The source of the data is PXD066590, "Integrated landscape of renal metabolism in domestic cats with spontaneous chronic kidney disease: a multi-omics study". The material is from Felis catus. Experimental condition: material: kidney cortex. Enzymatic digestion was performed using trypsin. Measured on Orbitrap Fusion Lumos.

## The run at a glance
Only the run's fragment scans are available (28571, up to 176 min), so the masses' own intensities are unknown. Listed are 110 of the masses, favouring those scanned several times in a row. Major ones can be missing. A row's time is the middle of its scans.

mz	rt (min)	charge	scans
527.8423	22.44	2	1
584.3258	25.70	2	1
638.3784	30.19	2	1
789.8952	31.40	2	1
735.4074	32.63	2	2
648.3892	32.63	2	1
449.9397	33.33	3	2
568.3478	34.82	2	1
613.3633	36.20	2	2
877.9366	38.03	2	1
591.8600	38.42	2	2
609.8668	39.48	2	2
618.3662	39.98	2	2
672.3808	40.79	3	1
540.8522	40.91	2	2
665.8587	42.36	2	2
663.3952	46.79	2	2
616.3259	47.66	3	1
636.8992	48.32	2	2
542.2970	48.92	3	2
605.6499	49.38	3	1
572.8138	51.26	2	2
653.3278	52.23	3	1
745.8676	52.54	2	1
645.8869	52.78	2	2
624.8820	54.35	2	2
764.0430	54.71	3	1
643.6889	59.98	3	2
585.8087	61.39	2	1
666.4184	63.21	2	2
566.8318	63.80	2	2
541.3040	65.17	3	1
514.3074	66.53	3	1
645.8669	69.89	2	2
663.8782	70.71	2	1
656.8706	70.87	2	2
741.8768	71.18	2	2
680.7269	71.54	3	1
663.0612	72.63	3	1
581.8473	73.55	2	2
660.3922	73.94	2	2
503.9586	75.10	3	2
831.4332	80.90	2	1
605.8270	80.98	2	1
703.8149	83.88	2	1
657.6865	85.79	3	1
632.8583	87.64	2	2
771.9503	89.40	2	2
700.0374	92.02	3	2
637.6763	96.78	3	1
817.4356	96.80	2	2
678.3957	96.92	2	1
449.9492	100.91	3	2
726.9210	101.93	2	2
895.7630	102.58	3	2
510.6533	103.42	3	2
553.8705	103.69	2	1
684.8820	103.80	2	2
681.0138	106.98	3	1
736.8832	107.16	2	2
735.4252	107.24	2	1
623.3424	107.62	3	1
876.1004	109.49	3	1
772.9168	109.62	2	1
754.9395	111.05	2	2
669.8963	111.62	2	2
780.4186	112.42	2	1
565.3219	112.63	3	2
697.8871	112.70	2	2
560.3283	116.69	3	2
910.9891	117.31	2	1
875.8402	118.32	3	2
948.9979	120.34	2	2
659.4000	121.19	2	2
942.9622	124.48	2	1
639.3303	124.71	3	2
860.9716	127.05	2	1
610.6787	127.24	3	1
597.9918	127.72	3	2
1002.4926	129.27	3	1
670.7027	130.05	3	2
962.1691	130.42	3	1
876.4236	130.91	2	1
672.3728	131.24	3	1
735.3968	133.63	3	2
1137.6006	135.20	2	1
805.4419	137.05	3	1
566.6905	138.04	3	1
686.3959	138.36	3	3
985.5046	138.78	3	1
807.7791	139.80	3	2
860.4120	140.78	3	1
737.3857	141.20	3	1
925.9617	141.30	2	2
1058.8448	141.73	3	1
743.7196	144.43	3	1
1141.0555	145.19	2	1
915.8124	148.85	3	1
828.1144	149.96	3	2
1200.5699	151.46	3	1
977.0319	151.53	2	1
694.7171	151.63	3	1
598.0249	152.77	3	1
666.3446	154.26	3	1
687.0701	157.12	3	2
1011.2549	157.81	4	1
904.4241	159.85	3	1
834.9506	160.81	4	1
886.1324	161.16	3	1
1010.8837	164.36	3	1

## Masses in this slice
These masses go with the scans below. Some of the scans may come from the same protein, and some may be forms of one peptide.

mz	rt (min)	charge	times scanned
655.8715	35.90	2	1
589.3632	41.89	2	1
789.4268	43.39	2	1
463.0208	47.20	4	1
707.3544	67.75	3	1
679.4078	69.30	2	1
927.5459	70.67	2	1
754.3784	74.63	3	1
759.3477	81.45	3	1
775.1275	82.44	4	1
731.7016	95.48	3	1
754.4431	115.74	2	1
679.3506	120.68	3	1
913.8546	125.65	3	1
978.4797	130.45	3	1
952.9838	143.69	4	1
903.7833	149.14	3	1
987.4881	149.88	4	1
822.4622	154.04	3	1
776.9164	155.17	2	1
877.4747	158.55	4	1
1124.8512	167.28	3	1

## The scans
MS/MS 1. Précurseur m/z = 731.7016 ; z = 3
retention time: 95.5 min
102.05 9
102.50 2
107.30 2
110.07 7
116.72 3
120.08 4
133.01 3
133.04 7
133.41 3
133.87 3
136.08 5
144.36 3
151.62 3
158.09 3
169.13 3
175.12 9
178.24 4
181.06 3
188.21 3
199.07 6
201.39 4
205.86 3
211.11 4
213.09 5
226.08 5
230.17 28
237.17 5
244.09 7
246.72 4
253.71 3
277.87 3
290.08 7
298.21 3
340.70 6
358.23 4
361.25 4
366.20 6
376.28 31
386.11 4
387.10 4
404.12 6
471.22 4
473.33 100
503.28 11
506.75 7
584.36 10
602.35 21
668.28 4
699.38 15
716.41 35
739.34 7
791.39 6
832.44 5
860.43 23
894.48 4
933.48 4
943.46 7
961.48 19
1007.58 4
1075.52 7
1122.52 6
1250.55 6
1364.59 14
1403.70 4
Peak identities: imm E (102.05), imm C(cam) (133.04), int. EN-H2O (226.08), whole tag (230.17), y2^2+ (237.17), int. EN (244.09), int. C[Carbamidomethyl]E (290.08), y1 (376.28), int. C[Carbamidomethyl]EN-H2O (386.11), int. C[Carbamidomethyl]EN (404.12), int. ENIN (471.22), y2 (473.33), b2 (503.28), y3-H2O (584.36), b3 (602.35), y4-NH3 (699.38), y4 (716.41), a5 (832.44), b5 (860.43), a6 (933.48), b6-H2O (943.46), b6 (961.48), b8 (1250.55), b9 (1364.59)
Suggested sequence: [TMT6plex]-SWVEETC[Carbamidomethyl]ENINEPK[TMT6plex] (almost certain)

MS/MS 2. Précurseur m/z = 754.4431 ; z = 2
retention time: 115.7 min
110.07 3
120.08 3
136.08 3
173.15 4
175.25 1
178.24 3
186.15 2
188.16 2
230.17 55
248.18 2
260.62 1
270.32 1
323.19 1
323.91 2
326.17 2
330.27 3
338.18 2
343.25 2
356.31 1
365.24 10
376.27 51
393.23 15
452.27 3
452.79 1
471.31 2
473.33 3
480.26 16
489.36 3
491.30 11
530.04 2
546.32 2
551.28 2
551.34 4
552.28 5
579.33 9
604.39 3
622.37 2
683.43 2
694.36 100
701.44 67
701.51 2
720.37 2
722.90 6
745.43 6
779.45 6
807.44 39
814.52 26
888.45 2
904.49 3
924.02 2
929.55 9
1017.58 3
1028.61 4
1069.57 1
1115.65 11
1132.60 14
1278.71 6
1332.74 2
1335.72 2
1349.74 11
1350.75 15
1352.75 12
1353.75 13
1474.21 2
Peak identities: imm Y (136.08), whole tag (230.17), int. DIP (326.17), a1 (365.24), y1 (376.27), b1 (393.23), a2 (452.27), b2 (480.26), y2 (491.30), a3 (551.34), b3 (579.33), y3 (604.39), y4-H2O (683.43), b4 (694.36), y4 (701.44), precursor-H2O^2+ (745.43), a5 (779.45), b5 (807.44), y5 (814.52), b6 (904.49), y6 (929.55), b7 (1017.58), y7 (1028.61), y8 (1115.65), b8 (1132.60)
Suggested sequence: [TMT6plex]-YSVDIPLDK[TMT6plex] (almost certain)

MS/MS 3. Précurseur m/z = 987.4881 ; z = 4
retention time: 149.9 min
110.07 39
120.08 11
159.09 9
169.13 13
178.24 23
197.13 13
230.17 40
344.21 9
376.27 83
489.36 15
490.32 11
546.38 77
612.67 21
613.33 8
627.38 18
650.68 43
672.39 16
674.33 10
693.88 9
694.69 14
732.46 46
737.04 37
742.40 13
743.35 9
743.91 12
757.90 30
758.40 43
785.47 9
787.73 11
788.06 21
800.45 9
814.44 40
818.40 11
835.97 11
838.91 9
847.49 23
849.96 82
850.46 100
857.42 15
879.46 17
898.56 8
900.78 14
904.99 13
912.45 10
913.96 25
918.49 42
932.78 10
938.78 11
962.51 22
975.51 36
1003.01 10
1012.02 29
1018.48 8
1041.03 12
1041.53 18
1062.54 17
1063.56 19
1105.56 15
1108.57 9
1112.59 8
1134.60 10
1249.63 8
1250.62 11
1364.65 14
Peak identities: imm H (110.07), imm W (159.09), whole tag (230.17), b1 (344.21), y1 (376.27), y2 (489.36), y3 (546.38), b14^3+ (612.67), b15^3+ (650.68), b4 (672.39), y4 (732.46), b17^3+ (737.04), b11^2+ (757.90), b11^2+ isotope (758.40), b5 (785.47), b12^2+ (814.44), y5 (847.49), b13^2+ (849.96), b13^2+ isotope (850.46), b6 (898.56), b14^2+ (918.49), y6 (962.51), b15^2+ (975.51), b16^2+ (1041.03), b16^2+ isotope (1041.53), y7 (1063.56), y8 (1134.60), y9 (1249.63), y9 isotope (1250.62), y10 (1364.65)
Suggested sequence: [TMT6plex]-NLSQILSDREEIAHNMQC[Carbamidomethyl]TLDDATDDWGIK[TMT6plex] (almost certain)

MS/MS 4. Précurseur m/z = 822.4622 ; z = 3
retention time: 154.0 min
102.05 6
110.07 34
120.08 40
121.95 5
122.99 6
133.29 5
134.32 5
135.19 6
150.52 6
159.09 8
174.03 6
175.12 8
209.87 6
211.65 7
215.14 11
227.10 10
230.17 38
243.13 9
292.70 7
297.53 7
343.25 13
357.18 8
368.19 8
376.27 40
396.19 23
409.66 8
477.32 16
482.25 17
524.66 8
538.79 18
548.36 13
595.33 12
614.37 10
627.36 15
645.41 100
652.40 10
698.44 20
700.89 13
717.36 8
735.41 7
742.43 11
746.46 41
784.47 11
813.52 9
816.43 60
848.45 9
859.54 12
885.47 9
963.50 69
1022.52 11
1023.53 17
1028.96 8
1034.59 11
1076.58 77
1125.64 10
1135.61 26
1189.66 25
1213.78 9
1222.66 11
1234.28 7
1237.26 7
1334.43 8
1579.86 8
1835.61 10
Peak identities: imm E (102.05), imm F (120.08), int. LT (215.14), whole tag (230.17), b1 (343.25), y1 (376.27), y2 (477.32), y3 (548.36), b4 (614.37), y4 (645.41), y5 (746.46), b6 (816.43), y6 (859.54), b7 (963.50), b8 (1076.58), b9 (1189.66)
Suggested sequence: [TMT6plex]-LAAESDFIIVAC[Carbamidomethyl]SLTPATK[TMT6plex] (almost certain)

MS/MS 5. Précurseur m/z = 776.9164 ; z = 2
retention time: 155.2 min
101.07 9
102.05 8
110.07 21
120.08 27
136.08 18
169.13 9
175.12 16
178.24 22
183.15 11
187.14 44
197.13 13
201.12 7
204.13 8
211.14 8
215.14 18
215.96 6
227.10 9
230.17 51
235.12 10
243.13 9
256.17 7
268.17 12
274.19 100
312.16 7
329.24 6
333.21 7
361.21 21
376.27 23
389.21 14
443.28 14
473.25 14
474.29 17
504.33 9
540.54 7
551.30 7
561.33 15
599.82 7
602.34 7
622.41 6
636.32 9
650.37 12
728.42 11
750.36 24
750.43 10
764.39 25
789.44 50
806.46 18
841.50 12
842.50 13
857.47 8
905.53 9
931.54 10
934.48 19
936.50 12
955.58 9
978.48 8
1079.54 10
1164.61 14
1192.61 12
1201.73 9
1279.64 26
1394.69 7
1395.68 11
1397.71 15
Peak identities: imm F (120.08), y1 (175.12), whole tag (230.17), y2 (274.19), a1 (333.21), b1 (361.21), y3 (389.21), b2 (474.29), b3 (561.33), y6 (764.39), b5 (789.44), b6 (936.50), y9 (1079.54), b8 (1164.61), y10 (1192.61), b9 (1279.64)
Suggested sequence: [TMT6plex]-MLSLDFLDDVR (almost certain)

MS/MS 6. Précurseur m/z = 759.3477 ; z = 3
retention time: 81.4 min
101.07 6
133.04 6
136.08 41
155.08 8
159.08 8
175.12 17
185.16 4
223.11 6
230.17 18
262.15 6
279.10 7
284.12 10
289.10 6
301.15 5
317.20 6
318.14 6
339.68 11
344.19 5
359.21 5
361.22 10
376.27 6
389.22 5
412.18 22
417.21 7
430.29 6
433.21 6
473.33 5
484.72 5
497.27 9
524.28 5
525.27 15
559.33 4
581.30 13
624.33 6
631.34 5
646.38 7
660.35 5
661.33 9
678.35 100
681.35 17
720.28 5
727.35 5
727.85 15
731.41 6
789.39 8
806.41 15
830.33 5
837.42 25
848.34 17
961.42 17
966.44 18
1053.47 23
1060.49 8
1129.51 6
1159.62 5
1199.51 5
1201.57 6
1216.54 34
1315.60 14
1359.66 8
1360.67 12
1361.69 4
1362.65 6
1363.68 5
Peak identities: imm Q (101.07), imm C(cam) (133.04), imm Y (136.08), int. PG (155.08), b2 (159.08), y1 (175.12), y2 (262.15), int. YD (279.10), int. PGE (284.12), int. C[Carbamidomethyl]Q (289.10), int. PGY (318.14), y6^2+ (339.68), y3-NH3 (344.19), y3 (361.22), int. PGEQ (412.18), int. PGYV (417.21), y4 (524.28), int. PGEQI (525.27), y5 (581.30), int. PGEQIV (624.33), y6-H2O (660.35), y6-NH3 (661.33), y6 (678.35), b7 (720.28), y7-NH3 (789.39), y7 (806.41), b8-H2O (830.33), b8 (848.34), b9 (961.42), y8 (966.44), y9 (1053.47), b10 (1060.49), y10-NH3 (1199.51), y10 (1216.54), y11 (1315.60)
Suggested sequence: ASYDPGEQIVYSC[Carbamidomethyl]QPGYVSR (almost certain)

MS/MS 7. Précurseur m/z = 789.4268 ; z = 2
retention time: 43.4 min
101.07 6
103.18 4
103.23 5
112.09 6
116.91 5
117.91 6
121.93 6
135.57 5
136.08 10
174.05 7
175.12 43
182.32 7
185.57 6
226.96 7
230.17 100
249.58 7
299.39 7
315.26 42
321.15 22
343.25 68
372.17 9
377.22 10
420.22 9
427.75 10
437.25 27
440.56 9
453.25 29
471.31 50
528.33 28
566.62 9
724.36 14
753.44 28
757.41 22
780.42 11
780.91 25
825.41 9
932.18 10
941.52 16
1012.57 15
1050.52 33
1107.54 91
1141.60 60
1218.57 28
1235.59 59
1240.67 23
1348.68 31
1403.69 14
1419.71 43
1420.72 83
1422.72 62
Peak identities: imm Q (101.07), imm R-NH3 (112.09), imm Y (136.08), y1 (175.12), whole tag (230.17), a1 (315.26), y2-NH3 (321.15), b1 (343.25), y3-NH3 (420.22), y3 (437.25), b2 (471.31), b3 (528.33), y6 (724.36), b5 (753.44), precursor-H2O^2+ (780.42), precursor-NH3^2+ (780.91), y7 (825.41), b7 (941.52), b8 (1012.57), y9 (1050.52), y10 (1107.54), b9 (1141.60), y11-NH3 (1218.57), y11 (1235.59), b10 (1240.67)
Suggested sequence: [TMT6plex]-LQGPQTSAEVYR (almost certain)

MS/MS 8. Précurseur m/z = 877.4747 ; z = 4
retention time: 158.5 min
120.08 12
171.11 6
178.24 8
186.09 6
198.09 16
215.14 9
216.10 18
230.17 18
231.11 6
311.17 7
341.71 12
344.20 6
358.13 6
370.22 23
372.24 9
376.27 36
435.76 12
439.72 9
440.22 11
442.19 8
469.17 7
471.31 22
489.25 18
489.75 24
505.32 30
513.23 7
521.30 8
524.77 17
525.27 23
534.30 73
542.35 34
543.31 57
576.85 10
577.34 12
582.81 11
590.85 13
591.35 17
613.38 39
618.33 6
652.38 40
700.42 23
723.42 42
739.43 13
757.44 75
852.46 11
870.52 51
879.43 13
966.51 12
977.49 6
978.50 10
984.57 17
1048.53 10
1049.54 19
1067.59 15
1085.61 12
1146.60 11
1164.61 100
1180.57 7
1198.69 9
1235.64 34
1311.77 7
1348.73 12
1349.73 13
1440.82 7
Peak identities: imm F (120.08), int. AV (171.11), int. GQ (186.09), int. NT-H2O (198.09), int. TL (215.14), int. NT (216.10), whole tag (230.17), int. GDGQ (358.13), b2 (372.24), y1 (376.27), int. PTNE (442.19), b3 (471.31), y2 (505.32), int. PTNEA (513.23), y7-H2O^2+ (525.27), b4 (542.35), y8^2+ (582.81), b5 (613.38), y9^2+ (618.33), y3 (652.38), b6 (700.42), y4 (723.42), b7-H2O (739.43), b7 (757.44), y5 (852.46), b8 (870.52), y6 (966.51), b9 (984.57), y7-H2O (1049.54), b10 (1085.61), y8-H2O (1146.60), y8 (1164.61), b11 (1198.69), y9 (1235.64), b12 (1311.77), y10 (1348.73), y10 isotope (1349.73), b13 (1440.82)
Suggested sequence: [TMT6plex]-AAVAASGLNTLLEGDGQFTLLAPTNEAFEK[TMT6plex] (almost certain)

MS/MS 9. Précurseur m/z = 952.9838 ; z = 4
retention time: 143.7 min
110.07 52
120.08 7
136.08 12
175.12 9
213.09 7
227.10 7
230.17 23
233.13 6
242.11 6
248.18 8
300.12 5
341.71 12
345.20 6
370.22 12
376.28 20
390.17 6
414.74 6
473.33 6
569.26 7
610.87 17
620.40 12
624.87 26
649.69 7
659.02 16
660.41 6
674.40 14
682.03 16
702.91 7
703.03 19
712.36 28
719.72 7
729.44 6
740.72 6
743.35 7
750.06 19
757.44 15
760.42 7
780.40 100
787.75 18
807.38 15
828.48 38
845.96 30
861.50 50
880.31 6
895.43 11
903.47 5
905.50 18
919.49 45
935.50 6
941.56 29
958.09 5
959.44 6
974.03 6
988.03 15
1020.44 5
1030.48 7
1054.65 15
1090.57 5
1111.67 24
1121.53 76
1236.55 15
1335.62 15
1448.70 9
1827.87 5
Peak identities: imm H (110.07), imm F (120.08), y1 (175.12), int. DP (213.09), int. PE (227.10), whole tag (230.17), b11^2+ (624.87), b18^3+ (659.02), b12^2+ (674.40), b13^2+ (702.91), b19^3+ (712.36), b20^3+ (750.06), b6 (757.44), b14^2+ (760.42), y6 (780.40), b21^3+ (787.75), b7 (828.48), b16^2+ (845.96), y7 (895.43), b17^2+ (919.49), b8 (941.56), b18^2+ (988.03), b9 (1054.65), b10 (1111.67), y9 (1121.53), y10 (1236.55), y11 (1335.62), y12 (1448.70)
Suggested sequence: [TMT6plex]-AQGLTGAILGHVGDGNFHC[Carbamidomethyl]LLLVDPEDPEELHR (almost certain)

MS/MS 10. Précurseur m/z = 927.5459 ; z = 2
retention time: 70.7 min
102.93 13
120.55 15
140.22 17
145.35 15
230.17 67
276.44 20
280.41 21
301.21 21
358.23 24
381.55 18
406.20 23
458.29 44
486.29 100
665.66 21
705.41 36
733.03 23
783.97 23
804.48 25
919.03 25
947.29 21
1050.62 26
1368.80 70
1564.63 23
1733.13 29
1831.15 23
Peak identities: whole tag (230.17), b1 (301.21), b2 (358.23), a3 (458.29), b3 (486.29), y4 (705.41), y5 (804.48), precursor-NH3^2+ (919.03), b9 (1050.62), y11 (1368.80)
Suggested sequence: [TMT6plex]-AGQPGPSLIVSQNK[TMT6plex] (highly likely)

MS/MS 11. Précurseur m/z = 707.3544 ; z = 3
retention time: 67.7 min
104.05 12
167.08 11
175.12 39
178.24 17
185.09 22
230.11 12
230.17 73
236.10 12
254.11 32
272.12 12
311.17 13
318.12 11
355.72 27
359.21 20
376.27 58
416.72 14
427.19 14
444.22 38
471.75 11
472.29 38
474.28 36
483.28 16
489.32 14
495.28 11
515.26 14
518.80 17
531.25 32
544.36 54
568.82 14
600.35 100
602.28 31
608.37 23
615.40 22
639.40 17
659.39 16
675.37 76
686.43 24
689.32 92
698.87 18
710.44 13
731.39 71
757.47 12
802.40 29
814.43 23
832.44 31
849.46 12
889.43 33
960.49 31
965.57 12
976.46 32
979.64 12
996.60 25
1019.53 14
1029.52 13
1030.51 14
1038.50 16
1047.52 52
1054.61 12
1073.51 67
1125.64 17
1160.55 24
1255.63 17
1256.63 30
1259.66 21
Peak identities: imm M (104.05), int. SP-H2O (167.08), y1 (175.12), int. SP (185.09), int. TQ (230.11), whole tag (230.17), int. SPS-H2O (254.11), int. SPS (272.12), b1 (359.21), y4-NH3 (427.19), y4 (444.22), b2 (472.29), y5 (531.25), b3 (600.35), y6 (602.28), y7 (689.32), b4 (731.39), y8 (802.40), b5-H2O (814.43), b5 (832.44), y9 (889.43), b6 (960.49), y10 (976.46), a7 (1019.53), b7-H2O (1029.52), b7 (1047.52), y11 (1073.51), y12 (1160.55)
Suggested sequence: [TMT6plex]-EIQMTQSPSSLSASPGDR (almost certain)

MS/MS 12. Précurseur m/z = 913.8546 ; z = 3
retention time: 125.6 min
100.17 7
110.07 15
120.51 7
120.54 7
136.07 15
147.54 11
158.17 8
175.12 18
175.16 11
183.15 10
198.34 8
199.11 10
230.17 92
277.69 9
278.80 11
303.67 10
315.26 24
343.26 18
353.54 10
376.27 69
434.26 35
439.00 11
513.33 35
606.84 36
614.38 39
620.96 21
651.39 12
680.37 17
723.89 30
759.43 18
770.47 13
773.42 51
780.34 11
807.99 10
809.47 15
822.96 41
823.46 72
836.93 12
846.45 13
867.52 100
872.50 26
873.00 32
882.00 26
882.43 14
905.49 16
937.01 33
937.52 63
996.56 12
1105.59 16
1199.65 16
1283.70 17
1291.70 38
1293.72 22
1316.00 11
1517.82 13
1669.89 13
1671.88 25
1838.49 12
Peak identities: imm H (110.07), whole tag (230.17), a1 (315.26), b1 (343.26), y1 (376.27), y6^2+ (434.26), y2 (513.33), b8^2+ (606.84), y3 (614.38), b9^2+ (680.37), b10^2+ (723.89), y5 (770.47), b11^2+ (773.42), b12^2+ (822.96), b12^2+ isotope (823.46), y6 (867.52), b13^2+ (872.50), b13^2+ isotope (873.00), b14^2+ (937.01), b14^2+ isotope (937.52), y7 (996.56), b18-NH3^2+ (1105.59)
Suggested sequence: [TMT6plex]-ILELNREDFSVVVEPGVTHK[TMT6plex] (almost certain)

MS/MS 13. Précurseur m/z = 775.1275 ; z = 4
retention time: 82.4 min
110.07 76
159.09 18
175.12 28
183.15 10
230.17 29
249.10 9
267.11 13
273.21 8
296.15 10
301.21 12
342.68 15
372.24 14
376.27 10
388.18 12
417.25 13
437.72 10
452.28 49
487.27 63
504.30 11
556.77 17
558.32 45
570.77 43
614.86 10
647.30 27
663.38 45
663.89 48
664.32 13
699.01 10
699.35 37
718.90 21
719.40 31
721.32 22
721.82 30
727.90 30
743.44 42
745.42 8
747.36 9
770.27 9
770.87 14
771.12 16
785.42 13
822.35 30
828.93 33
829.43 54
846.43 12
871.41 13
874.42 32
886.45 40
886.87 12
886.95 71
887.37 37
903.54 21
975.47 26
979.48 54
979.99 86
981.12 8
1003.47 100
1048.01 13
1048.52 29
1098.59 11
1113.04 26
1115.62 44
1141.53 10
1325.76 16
Peak identities: imm H (110.07), imm W (159.09), y1 (175.12), whole tag (230.17), int. EH-H2O (249.10), int. EH (267.11), a1 (273.21), b1 (301.21), b2 (372.24), y3 (417.25), y5^2+ (452.28), b3 (487.27), y7^2+ (558.32), b8^2+ (570.77), y8^2+ (614.86), b4 (647.30), y9^2+ (663.38), y9^2+ isotope (663.89), y15^3+ (699.01), y10-H2O^2+ (718.90), y10-H2O^2+ isotope (719.40), b10^2+ (721.32), b10^2+ isotope (721.82), y10^2+ (727.90), precursor-NH3^4+ (770.87), precursor-NH3^4+ isotope (771.12), y11^2+ (785.42), b12^2+ (822.35), y12^2+ (828.93), y12^2+ isotope (829.43), a6 (846.43), b6 (874.42), y13^2+ (886.45), b13^2+ (886.87), y13^2+ isotope (886.95), y5 (903.54), a7 (975.47), y14^2+ (979.48), y14^2+ isotope (979.99), b7 (1003.47), y15^2+ (1048.01), y15^2+ isotope (1048.52), y7-NH3 (1098.59), y7 (1115.62), y9 (1325.76)
Suggested sequence: [TMT6plex]-AADC[Carbamidomethyl]QVEHWDSDEPIPDK[TMT6plex]ELER (almost certain)

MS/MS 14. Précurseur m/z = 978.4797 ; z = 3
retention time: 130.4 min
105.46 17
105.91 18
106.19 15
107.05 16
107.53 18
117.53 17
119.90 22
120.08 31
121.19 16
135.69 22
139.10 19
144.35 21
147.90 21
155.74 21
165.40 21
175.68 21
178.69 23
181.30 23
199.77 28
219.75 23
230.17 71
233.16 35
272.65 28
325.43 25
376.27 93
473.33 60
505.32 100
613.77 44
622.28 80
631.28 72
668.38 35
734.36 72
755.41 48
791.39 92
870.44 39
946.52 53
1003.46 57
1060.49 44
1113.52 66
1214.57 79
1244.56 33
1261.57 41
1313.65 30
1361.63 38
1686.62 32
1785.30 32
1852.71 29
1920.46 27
Peak identities: imm F (120.08), whole tag (230.17), y1 (376.27), y2 (505.32), y3 (668.38), b4 (734.36), y4 (755.41), b5 (791.39), y5 (870.44), b7 (1003.46), b8 (1060.49), y7 (1113.52), y8 (1214.57), b10 (1261.57), y9 (1313.65)
Suggested sequence: [TMT6plex]-EFNNGPDGNSVFLVTNEDSYEK[TMT6plex] (almost certain)

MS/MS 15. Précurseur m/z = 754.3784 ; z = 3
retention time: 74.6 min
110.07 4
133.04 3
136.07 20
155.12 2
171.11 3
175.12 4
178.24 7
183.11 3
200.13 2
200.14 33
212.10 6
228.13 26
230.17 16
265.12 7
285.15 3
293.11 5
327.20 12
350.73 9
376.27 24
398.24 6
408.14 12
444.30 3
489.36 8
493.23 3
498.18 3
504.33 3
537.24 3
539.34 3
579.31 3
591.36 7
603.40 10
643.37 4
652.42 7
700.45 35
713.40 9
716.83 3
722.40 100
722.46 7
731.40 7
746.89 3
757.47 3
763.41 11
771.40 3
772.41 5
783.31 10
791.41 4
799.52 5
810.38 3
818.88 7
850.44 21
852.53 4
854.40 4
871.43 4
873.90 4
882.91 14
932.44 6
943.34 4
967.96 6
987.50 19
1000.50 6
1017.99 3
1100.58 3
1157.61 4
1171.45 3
Peak identities: imm H (110.07), imm C(cam) (133.04), a2 (200.14), b2 (228.13), whole tag (230.17), int. VGAG (285.15), b3 (327.20), y1 (376.27), b4 (398.24), y9^2+ (579.31), y3 (591.36), y11^2+ (716.83), y5 (763.41), y13^2+ (818.88), y6 (850.44), y14^2+ (854.40), y15-H2O^2+ (873.90), y15^2+ (882.91), y16^2+ (932.44), y17^2+ (967.96), y7 (987.50), y8 (1100.58), y9 (1157.61)
Suggested sequence: NIVAVGAGFC[Carbamidomethyl]DGLHSGDNTK[TMT6plex] (almost certain)

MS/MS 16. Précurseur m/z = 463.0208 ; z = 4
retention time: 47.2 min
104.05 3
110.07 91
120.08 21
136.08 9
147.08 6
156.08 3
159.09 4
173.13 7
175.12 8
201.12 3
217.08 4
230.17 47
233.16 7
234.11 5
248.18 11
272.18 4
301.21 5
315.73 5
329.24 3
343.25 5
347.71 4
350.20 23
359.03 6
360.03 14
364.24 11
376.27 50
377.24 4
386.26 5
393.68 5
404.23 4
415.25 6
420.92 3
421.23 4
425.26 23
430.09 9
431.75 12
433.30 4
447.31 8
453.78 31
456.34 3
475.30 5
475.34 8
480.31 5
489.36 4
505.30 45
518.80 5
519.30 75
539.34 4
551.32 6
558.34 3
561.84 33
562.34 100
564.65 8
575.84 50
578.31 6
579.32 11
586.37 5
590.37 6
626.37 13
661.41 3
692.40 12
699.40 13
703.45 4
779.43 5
Peak identities: imm M (104.05), imm H (110.07), imm F (120.08), whole tag (230.17), y4^2+ (350.20), y1 (376.27), b1 (377.24), b3^2+ (425.26), b4^2+ (453.78), b5^2+ (519.30), y3 (562.34), b6^2+ (575.84), y4 (699.40)
Suggested sequence: [TMT6plex]-FK[TMT6plex]DGMLHGEK[TMT6plex] (almost certain)

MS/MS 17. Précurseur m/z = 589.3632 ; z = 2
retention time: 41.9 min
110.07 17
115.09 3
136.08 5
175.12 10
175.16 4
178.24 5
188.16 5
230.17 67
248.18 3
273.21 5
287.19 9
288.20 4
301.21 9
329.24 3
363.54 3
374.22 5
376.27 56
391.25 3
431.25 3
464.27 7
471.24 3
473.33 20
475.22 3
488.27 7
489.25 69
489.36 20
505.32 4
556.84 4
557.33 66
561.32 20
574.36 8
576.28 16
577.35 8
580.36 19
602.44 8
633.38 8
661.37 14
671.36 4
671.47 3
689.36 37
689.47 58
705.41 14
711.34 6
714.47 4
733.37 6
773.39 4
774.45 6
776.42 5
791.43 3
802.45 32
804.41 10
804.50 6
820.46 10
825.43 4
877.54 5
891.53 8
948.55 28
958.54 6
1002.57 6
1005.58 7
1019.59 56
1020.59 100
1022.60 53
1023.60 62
Peak identities: whole tag (230.17), b1 (287.19), b2 (374.22), y1 (376.27), b3-H2O (471.24), b3 (489.25), y2 (489.36), b4 (576.28), precursor-H2O^2+ (580.36), y3 (602.44), a5 (661.37), b5-H2O (671.36), y4-H2O (671.47), b5 (689.36), y4 (689.47), a6 (774.45), b6 (802.45), y5 (804.50), y6 (891.53)
Suggested sequence: [TMT6plex]-GSDSLIK[TMT6plex] (almost certain)

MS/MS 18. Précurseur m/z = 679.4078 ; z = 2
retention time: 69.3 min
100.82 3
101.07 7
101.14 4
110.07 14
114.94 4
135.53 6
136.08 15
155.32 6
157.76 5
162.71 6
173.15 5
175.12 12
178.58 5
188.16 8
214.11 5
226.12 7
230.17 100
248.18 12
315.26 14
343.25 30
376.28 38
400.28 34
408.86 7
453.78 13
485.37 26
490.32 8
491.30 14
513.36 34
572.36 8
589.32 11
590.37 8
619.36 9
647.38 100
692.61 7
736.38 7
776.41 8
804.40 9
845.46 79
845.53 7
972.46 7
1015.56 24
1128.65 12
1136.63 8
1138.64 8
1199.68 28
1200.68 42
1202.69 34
Peak identities: whole tag (230.17), a1 (315.26), b1 (343.25), y1 (376.28), b2 (400.28), a3 (485.37), y2 (490.32), b3 (513.36), y3 (619.36), y5 (845.46), y7 (1015.56)
Suggested sequence: [TMT6plex]-LGLPEENK[TMT6plex] (almost certain)

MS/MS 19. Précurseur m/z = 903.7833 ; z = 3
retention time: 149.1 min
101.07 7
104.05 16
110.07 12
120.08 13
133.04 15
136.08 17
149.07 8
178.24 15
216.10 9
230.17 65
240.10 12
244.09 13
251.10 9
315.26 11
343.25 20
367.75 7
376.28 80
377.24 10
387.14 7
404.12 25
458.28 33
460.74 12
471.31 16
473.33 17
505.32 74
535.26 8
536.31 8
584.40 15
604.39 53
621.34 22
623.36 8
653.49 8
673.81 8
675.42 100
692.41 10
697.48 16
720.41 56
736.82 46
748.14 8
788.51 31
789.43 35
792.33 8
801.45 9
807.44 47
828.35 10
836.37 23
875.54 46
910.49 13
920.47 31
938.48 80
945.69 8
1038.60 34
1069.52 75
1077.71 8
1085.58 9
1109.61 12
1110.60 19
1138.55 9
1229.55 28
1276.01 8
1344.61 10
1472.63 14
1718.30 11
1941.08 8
Peak identities: imm Q (101.07), imm M (104.05), imm C(cam) (133.04), imm Y (136.08), int. NE-CO (216.10), whole tag (230.17), int. NE (244.09), int. YS (251.10), a1 (315.26), b1 (343.25), y1 (376.28), int. C[Carbamidomethyl]NE (404.12), b2 (458.28), y2 (505.32), y3 (604.39), b3 (621.34), y4 (675.42), a4 (692.41), b4 (720.41), y5 (788.51), b5-H2O (789.43), b5 (807.44), y6 (875.54), a6 (910.49), b6-H2O (920.47), b6 (938.48), y7 (1038.60), b7 (1069.52), b8 (1229.55), b10 (1472.63)
Suggested sequence: [TMT6plex]-LDYVSMMC[Carbamidomethyl]NEQAYSLAVEK[TMT6plex] (almost certain)

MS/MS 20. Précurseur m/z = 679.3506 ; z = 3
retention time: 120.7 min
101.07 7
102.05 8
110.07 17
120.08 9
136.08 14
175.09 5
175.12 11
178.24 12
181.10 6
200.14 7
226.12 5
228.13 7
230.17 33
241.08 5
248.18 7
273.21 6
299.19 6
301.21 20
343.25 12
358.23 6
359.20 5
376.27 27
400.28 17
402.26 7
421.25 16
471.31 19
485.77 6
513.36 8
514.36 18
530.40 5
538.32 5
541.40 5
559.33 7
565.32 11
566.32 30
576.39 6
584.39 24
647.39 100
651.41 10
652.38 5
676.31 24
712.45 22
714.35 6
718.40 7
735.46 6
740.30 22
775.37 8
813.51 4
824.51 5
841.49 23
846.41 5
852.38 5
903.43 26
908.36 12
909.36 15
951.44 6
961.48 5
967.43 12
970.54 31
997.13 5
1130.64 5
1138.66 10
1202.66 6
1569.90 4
Peak identities: imm Q (101.07), imm E (102.05), y1 (175.12), int. VGA (228.13), whole tag (230.17), b1 (358.23), y3-CH4SO (359.20), b2 (471.31), b3 (584.39), y6-CH4SO (676.31), b4 (712.45), y6 (740.30), y7-CH4SO (775.37), b5 (841.49), y8-CH4SO (846.41), y9-CH4SO (903.43), y9 (967.43), b6 (970.54)
Suggested sequence: [TMT6plex]-QLLQEEVGAVGMETM[Oxidation]R (about even); alternatively [TMT6plex]-QLLQEEVGAVGM[Oxidation]ETMR (about even)
The site of the modification is ambiguous.

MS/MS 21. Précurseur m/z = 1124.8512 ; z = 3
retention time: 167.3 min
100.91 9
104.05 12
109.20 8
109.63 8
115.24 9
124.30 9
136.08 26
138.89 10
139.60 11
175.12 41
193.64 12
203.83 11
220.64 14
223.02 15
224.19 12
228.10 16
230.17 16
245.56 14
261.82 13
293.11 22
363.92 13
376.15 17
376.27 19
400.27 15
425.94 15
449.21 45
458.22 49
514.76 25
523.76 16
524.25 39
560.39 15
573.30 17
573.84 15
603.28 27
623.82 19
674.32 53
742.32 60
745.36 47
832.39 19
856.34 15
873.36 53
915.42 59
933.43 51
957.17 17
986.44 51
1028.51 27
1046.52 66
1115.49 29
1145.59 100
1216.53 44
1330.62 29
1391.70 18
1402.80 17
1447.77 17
Peak identities: imm M (104.05), imm Y (136.08), y1 (175.12), whole tag (230.17), int. EY (293.11), y3-H2O (449.21), y4 (524.25), b3 (603.28), b4 (674.32), y6 (742.32), b5 (745.36), b6 (832.39), y7-NH3 (856.34), y7 (873.36), b7-H2O (915.42), b7 (933.43), y8 (986.44), b8-H2O (1028.51), b8 (1046.52), y9 (1115.49), b9 (1145.59), y10 (1216.53)
Suggested sequence: [TMT6plex]-EEDAASTLVTGSEYETMLTEIMSMGYER (almost certain)

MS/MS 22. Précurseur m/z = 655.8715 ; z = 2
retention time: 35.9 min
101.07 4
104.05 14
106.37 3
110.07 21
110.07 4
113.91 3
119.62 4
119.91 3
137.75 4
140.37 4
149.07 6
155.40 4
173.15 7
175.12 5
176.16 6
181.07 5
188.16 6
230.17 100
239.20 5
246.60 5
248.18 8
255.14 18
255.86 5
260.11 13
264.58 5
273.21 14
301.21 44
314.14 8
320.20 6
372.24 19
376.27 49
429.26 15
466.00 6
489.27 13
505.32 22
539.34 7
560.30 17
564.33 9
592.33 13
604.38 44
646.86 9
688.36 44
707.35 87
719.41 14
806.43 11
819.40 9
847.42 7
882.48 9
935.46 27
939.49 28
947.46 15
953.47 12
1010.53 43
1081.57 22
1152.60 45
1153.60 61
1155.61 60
Peak identities: no ion series assigned
Suggested sequence: unknown

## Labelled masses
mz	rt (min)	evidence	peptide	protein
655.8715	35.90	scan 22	unassigned	-
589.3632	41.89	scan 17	[TMT6plex]-GSDSLIK[TMT6plex]	PHB2
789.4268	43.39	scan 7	[TMT6plex]-LQGPQTSAEVYR	GPD1L
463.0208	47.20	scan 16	[TMT6plex]-FK[TMT6plex]DGMLHGEK[TMT6plex]	APOH
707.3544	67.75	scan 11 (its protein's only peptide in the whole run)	[TMT6plex]-EIQMTQSPSSLSASPGDR	Ig-like domain-containing protein (A0ABI7VYA7) (rests on one peptide)
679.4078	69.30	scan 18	[TMT6plex]-LGLPEENK[TMT6plex]	CLCC1
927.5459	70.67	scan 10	[TMT6plex]-AGQPGPSLIVSQNK[TMT6plex]	SLC16A4
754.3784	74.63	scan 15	NIVAVGAGFC[Carbamidomethyl]DGLHSGDNTK[TMT6plex]	GPD1L
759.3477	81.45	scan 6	ASYDPGEQIVYSC[Carbamidomethyl]QPGYVSR	APOH
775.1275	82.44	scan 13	[TMT6plex]-AADC[Carbamidomethyl]QVEHWDSDEPIPDK[TMT6plex]ELER	GRHPR
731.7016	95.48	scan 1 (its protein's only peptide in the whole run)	[TMT6plex]-SWVEETC[Carbamidomethyl]ENINEPK[TMT6plex]	ENPP1 (rests on one peptide)
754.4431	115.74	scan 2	[TMT6plex]-YSVDIPLDK[TMT6plex]	RPL27
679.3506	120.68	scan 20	[TMT6plex]-QLLQEEVGAVGMETM[Oxidation]R (site uncertain)	LDHD
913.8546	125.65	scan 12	[TMT6plex]-ILELNREDFSVVVEPGVTHK[TMT6plex]	LDHD
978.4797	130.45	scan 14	[TMT6plex]-EFNNGPDGNSVFLVTNEDSYEK[TMT6plex]	SLC16A4
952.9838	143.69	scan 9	[TMT6plex]-AQGLTGAILGHVGDGNFHC[Carbamidomethyl]LLLVDPEDPEELHR	LDHD
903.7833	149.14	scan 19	[TMT6plex]-LDYVSMMC[Carbamidomethyl]NEQAYSLAVEK[TMT6plex]	NDUFS2
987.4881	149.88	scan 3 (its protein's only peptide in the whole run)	[TMT6plex]-NLSQILSDREEIAHNMQC[Carbamidomethyl]TLDDATDDWGIK[TMT6plex]	STOM (rests on one peptide)
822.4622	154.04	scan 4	[TMT6plex]-LAAESDFIIVAC[Carbamidomethyl]SLTPATK[TMT6plex]	GRHPR
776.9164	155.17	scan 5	[TMT6plex]-MLSLDFLDDVR	SEC11A
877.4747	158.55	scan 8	[TMT6plex]-AAVAASGLNTLLEGDGQFTLLAPTNEAFEK[TMT6plex]	TGFBI
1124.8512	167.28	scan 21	[TMT6plex]-EEDAASTLVTGSEYETMLTEIMSMGYER	RAD23A

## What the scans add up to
- Scans 4 and 13: 2 peptides of Glyoxylate and hydroxypyruvate reductase (GRHPR, A0ABI7WQ12). These scans cover residues 90-111 and 269-287 of its 392 residues.
- Scans 6 and 16: 2 peptides of Beta-2-glycoprotein 1 (APOH, A0ABI7X0V5). These scans cover residues 39-58 and 286-295 of its 382 residues.
- Scans 7 and 15: 2 peptides of Glycerol-3-phosphate dehydrogenase [NAD(+)] (GPD1L, A0ABI7WYZ4). These scans cover residues 207-226 and 299-310 of its 351 residues.
- Scans 9, 12 and 20: 3 peptides of D-lactate dehydrogenase (cytochrome) (LDHD, A0ABI7W2A6). These scans cover residues 123-142, 412-444 and 475-490 of its 508 residues.
- Scans 10 and 14: 2 peptides of Solute carrier family 16 member 4 (SLC16A4, A0ABI7ZGA7). These scans cover residues 248-261 and 264-285 of its 548 residues.